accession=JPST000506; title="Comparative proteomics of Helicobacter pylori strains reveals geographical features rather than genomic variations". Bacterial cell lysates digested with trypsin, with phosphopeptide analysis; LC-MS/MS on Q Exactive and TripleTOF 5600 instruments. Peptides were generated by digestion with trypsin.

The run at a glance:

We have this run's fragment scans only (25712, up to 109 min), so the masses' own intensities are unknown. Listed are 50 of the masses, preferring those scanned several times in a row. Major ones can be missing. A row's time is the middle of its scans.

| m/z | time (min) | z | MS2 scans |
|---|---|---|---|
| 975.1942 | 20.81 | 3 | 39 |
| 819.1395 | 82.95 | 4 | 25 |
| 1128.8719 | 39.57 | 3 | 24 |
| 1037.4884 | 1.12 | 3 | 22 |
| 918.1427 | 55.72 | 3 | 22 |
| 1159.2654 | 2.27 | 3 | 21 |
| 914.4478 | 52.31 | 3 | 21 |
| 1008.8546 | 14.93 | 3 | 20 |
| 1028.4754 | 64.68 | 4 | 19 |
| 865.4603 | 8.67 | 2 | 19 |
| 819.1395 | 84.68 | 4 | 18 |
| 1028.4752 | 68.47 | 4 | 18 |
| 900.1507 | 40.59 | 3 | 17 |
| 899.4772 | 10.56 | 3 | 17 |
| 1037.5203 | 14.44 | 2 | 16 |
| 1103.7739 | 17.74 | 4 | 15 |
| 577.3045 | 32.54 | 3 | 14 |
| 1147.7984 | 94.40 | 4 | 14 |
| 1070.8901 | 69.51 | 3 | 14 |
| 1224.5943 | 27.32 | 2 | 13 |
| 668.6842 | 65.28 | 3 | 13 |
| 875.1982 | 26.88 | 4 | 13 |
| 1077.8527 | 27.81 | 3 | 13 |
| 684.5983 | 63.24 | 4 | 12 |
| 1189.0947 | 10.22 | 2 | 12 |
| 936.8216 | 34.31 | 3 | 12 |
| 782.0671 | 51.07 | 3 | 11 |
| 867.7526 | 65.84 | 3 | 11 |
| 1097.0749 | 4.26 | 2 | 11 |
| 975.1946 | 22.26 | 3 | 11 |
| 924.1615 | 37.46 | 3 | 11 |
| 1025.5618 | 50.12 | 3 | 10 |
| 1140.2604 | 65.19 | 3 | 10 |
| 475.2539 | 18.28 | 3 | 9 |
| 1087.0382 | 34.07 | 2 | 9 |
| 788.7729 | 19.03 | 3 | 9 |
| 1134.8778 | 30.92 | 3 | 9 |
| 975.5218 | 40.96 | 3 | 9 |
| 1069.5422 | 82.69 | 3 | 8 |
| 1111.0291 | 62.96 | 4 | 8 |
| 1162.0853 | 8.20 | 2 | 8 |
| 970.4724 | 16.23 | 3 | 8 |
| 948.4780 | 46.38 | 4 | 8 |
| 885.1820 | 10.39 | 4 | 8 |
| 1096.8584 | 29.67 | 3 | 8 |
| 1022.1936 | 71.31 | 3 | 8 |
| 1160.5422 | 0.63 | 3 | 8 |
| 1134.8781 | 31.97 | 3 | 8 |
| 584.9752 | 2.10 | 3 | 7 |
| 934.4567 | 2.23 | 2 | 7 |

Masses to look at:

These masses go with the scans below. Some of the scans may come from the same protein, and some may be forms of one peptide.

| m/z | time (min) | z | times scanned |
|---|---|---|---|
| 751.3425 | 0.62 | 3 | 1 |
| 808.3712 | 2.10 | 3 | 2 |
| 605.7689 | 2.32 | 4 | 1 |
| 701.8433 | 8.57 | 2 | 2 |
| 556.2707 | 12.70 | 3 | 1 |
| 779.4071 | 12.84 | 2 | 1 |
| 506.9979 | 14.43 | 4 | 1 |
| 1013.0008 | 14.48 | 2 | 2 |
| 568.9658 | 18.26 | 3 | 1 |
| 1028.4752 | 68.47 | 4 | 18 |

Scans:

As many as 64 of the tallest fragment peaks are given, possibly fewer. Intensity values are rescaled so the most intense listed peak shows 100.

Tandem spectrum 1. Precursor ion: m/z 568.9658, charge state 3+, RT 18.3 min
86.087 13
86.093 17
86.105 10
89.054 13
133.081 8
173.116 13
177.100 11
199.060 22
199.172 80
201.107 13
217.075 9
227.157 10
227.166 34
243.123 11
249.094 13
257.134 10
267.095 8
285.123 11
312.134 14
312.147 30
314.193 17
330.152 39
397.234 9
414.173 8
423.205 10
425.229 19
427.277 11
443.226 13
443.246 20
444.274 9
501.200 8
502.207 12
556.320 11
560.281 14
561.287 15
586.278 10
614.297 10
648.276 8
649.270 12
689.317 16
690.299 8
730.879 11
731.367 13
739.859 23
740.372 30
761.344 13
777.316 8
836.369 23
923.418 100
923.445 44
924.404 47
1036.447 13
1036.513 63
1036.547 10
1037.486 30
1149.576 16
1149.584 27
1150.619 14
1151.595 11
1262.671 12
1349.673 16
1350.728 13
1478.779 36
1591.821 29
Marked peaks: a1 86.093; a2 199.172; b2 227.166; internal-FEH 414.173; y3 423.205; b4-H2O 425.229; b4 443.246; internal-SFEH 501.200; b5 556.320; y4 560.281; y5 689.317; y12-H2O(2+) 730.879; y12-NH3(2+) 731.367; y12(2+) 739.859; y12(2+)+i 740.372; y6 836.369; y7 923.418; y8 1036.513; y9 1149.584; y10 1262.671; y11 1349.673; y12 1478.779; y13 1591.821
Hits:
1) LLESLLISFEHFEK, 0.99

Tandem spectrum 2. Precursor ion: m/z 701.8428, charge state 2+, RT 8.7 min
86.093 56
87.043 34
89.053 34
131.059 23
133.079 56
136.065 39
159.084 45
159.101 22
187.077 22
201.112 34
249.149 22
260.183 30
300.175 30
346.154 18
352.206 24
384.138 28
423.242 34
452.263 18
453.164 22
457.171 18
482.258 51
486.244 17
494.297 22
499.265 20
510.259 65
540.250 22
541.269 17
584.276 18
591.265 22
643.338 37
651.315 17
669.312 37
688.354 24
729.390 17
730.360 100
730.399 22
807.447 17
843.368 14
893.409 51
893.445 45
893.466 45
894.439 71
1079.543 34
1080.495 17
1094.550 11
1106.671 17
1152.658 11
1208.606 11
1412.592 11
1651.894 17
Marked peaks: immonium L/I 86.093; y2 260.183; y3 423.242; b4 510.259; y8(2+) 540.250; y5 643.338; y6 730.360; y7 893.445; y8 1079.543
Hits:
1) [Gln->pyro-Glu]-QVLWYSYGYLK, 0.90

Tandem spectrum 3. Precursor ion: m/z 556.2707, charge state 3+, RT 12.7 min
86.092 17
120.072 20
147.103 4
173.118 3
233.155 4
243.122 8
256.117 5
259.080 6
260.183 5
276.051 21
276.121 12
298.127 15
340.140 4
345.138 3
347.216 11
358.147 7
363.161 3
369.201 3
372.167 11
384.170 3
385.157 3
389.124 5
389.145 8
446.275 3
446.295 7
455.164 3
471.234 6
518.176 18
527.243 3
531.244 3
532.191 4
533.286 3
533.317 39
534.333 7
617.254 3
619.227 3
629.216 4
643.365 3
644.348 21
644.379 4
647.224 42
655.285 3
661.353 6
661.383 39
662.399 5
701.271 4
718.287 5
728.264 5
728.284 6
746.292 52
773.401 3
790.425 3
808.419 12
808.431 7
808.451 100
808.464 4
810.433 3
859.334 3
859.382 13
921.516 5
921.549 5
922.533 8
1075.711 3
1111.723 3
Marked peaks: y3 347.216; internal-FQS 363.161; internal-LEE 372.167; b3 389.145; y4 446.295; internal-LEEV 471.234; b4 518.176; y5 533.317; a5 619.227; b5-H2O 629.216; y6-H2O 643.365; y6-NH3 644.348; b5 647.224; y6 661.383; b6-H2O 728.284; b6 746.292; y7-H2O 790.425; y7 808.451; b7 859.382; y8 921.549
Hits:
1) DC[Carbamidomethyl]LEEVIFQSVSIK, 0.99

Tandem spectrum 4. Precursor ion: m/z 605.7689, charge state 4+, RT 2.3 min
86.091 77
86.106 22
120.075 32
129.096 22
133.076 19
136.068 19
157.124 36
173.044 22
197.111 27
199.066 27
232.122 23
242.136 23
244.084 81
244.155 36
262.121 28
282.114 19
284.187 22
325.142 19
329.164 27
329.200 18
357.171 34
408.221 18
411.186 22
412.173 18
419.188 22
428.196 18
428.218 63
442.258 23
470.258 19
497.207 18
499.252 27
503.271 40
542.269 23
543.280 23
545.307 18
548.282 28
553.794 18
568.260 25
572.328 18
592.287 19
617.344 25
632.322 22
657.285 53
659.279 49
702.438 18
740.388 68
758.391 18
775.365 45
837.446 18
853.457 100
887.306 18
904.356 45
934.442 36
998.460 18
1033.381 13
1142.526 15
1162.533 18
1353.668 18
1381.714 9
Marked peaks: b4 499.252; y4 542.269; y5 657.285; b5 659.279; y7-NH3 887.306; y7 904.356; b8 998.460; y8 1033.381
Hits:
1) RLNDC[Carbamidomethyl]PIEYLLESC[Carbamidomethyl]DFYGR, 0.90

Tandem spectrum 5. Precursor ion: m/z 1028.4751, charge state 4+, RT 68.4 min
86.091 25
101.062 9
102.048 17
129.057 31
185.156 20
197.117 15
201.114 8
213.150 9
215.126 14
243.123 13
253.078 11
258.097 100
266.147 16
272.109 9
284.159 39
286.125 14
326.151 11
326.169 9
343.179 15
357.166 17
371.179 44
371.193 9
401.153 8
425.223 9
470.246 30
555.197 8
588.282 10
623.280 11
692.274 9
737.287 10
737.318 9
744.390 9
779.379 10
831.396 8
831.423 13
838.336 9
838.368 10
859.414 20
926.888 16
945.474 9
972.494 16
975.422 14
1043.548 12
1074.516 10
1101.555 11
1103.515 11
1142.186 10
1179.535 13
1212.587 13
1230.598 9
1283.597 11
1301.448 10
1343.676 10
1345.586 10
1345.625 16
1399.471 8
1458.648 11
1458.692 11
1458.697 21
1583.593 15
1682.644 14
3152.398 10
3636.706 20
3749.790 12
Marked peaks: b3 258.097; y2 284.159; b4 371.193; b5 470.246; y5 623.280; y6 737.318; y7 838.368; y17(2+) 926.888; y8 975.422; y14 1583.593; y15 1682.644
Hits:
1) GAEIVLD[Carbamidomethyl]GVEYMVLELEDILGIVGSGSC[Carbamidomethyl]C[Carbamidomethyl]HTNSHDHK, 0.10
2) GAEIVLDGVEYMVLELED[Carbamidomethyl]ILGIVGSGSC[Carbamidomethyl]C[Carbamidomethyl]HTNSHDHK, 0.05
3) GAEIVLDGVE[Carbamidomethyl]YMVLELEDILGIVGSGSC[Carbamidomethyl]C[Carbamidomethyl]HTNSHDHK, 0.05
4) GAEIVLDGVEYMVLE[Carbamidomethyl]LEDILGIVGSGSC[Carbamidomethyl]C[Carbamidomethyl]HTNSHDHK, 0.05
The peaks do not settle the modification site.

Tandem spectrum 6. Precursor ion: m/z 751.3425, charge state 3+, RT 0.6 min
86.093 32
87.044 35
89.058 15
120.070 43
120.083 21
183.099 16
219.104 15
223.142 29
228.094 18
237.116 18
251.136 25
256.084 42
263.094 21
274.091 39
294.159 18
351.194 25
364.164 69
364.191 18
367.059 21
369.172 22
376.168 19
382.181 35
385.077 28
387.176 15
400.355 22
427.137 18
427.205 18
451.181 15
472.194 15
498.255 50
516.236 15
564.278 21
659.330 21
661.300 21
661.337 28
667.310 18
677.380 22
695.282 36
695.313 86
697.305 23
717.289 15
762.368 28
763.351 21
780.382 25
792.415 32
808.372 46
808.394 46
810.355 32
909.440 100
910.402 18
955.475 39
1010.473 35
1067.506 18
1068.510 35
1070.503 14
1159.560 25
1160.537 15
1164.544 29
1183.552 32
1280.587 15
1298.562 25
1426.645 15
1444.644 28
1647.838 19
Marked peaks: immonium L/I 86.093; immonium F 120.083; y3 351.194; b3-H2O 364.191; b3 382.181; y4 498.255; y5 661.337; a6 667.310; b6 695.313; y6 762.368; b7 808.394; y7 909.440; b8 955.475; y8 1010.473; y9 1067.506; b9 1070.503; y10-H2O 1164.544; y11-NH3 1280.587; y12-H2O 1426.645; y12 1444.644
Hits:
1) HIMPSEIFDDGTFTYFGFK, 0.99

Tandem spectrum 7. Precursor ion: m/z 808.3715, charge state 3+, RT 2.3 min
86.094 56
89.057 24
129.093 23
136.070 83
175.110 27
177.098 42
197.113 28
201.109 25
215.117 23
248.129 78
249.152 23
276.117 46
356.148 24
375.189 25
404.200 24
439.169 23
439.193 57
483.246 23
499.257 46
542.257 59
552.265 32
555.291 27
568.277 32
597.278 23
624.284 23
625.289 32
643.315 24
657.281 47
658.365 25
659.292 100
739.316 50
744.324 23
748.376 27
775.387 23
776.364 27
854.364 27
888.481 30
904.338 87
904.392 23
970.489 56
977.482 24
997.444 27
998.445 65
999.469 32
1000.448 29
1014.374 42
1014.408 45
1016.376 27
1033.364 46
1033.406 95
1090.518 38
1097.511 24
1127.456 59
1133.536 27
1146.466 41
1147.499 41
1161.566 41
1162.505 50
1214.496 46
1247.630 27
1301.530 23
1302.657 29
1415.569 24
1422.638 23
Marked peaks: immonium L/I 86.094; y1 175.110; y2-NH3 215.117; b4 499.257; y4 542.257; y5 657.281; b5 659.292; b6-NH3 739.316; y12(2+) 776.364; y7 904.338; b8 998.445; y8-NH3 1016.376; y8 1033.406; a9 1133.536; y9 1146.466; b9 1161.566; y11 1422.638
Hits:
1) RLNDC[Carbamidomethyl]PIEYLLESC[Carbamidomethyl]DFYGR selected as M+3, 0.99

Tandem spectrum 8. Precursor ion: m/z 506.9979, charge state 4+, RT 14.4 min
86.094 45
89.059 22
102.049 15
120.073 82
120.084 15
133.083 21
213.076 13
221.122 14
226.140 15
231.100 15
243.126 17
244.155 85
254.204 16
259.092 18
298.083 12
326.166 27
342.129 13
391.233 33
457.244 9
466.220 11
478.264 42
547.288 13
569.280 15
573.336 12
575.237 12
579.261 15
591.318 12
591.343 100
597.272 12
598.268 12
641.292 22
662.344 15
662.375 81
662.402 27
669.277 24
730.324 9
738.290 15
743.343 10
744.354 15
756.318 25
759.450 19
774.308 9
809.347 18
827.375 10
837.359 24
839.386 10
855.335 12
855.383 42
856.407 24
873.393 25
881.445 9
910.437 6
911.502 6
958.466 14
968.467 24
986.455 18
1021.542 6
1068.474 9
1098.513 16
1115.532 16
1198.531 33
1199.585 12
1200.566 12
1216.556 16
Marked peaks: immonium L/I 86.094; internal-ET 231.100; y2 244.155; y3 391.233; y4 478.264; y5-H2O 573.336; y5 591.343; y6 662.375; b5-H2O 669.277; b6-H2O 756.318; b6 774.308; b7-H2O 855.383; b7 873.393; a8 958.466; b8-H2O 968.467; b8 986.455; y9-H2O 1021.542; b9 1115.532; b10-H2O 1198.531; b10 1216.556
Hits:
1) EFLC[Carbamidomethyl]HSVLETFALSFPK, 0.99

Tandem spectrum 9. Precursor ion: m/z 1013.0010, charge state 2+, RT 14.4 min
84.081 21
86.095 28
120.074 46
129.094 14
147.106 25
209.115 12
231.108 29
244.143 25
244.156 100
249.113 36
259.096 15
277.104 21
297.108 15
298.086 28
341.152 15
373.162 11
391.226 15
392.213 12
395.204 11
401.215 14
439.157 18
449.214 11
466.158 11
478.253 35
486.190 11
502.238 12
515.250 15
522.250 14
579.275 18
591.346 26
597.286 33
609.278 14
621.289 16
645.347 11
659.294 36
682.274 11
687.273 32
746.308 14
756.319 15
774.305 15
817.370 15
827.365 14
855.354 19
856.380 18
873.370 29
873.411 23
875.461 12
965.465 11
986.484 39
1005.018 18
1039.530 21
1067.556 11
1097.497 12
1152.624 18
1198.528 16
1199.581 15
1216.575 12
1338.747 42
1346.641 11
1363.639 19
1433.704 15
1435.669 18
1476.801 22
The same neutral mass as scan 8, in a different charge state and at about the same time. The peaks in common include that scan's b6, b7, b10, y2, y3, y4 and y5.
Marked peaks: immonium K-NH3 84.081; immonium L/I 86.095; y1 147.106; y2 244.156; a2 249.113; b2-H2O 259.096; y3 391.226; y4 478.253; y5 591.346; y6-NH3 645.347; a5 659.294; b5 687.273; b6-H2O 756.319; b6 774.305; b7-H2O 855.354; b7 873.411; b8 986.484; y9 1039.530; b9-H2O 1097.497; y10 1152.624; b10-H2O 1198.528; b10 1216.575; y12 1338.747; b11 1363.639
Hits:
1) EFLC[Carbamidomethyl]HSVLETFALSFPK, 0.99

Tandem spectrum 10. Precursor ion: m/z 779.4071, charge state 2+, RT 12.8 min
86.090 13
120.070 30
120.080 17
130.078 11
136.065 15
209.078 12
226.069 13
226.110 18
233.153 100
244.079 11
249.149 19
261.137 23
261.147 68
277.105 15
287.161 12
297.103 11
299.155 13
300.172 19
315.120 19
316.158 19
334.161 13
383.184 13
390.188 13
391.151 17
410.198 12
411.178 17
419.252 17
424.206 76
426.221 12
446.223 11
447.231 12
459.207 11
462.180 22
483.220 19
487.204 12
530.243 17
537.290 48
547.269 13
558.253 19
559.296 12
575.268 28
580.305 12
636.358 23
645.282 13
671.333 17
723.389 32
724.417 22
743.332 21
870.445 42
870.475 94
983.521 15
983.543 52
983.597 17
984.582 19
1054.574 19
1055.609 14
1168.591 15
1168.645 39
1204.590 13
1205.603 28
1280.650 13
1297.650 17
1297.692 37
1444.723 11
Marked peaks: immonium F 120.080; a2 233.153; y2 261.147; internal-ENA 315.120; b3 390.188; internal-FEN 391.151; y3 424.206; b4-NH3 487.204; y4 537.290; a5 547.269; b5-NH3 558.253; b5 575.268; y5 636.358; b6-NH3 671.333; y6 723.389; y7 870.475; y8 983.543; y9 1054.574; y10 1168.645; b11-NH3 1280.650; b11 1297.692; y12 1444.723
Hits:
1) LFENALFSVLYNK, 0.99

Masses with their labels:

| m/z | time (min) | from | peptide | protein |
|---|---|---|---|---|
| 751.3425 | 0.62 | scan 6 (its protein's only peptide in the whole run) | HIMPSEIFDDGTFTYFGFK | Sodium:calcium antiporter (A0AB36S3F7) (rests on one peptide) |
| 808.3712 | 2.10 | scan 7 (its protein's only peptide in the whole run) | RLNDC[Carbamidomethyl]PIEYLLESC[Carbamidomethyl]DFYGR selected as M+3 | peptide chain release factor N(5)-glutamine methyltransferase (A0A238GXL1) (rests on one peptide) |
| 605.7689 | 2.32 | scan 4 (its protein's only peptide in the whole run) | RLNDC[Carbamidomethyl]PIEYLLESC[Carbamidomethyl]DFYGR | peptide chain release factor N(5)-glutamine methyltransferase (A0A238GXL1) (rests on one peptide) |
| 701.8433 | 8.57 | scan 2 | [Gln->pyro-Glu]-QVLWYSYGYLK | Agmatine deiminase (A0A7K1NZR9) |
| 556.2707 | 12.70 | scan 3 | DC[Carbamidomethyl]LEEVIFQSVSIK | aroB |
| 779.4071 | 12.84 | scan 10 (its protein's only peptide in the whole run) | LFENALFSVLYNK | hobA (rests on one peptide) |
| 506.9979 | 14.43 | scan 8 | EFLC[Carbamidomethyl]HSVLETFALSFPK | pyrC |
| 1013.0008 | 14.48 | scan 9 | EFLC[Carbamidomethyl]HSVLETFALSFPK | pyrC |
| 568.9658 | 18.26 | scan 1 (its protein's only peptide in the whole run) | LLESLLISFEHFEK | paeR7IM (rests on one peptide) |
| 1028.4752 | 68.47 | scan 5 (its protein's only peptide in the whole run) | GAEIVLD[Carbamidomethyl]GVEYMVLELEDILGIVGSGSC[Carbamidomethyl]C[Carbamidomethyl]HTNSHDHK (only a guess) | a variant or close relative of groES, if the peptide is right (rests on one peptide) |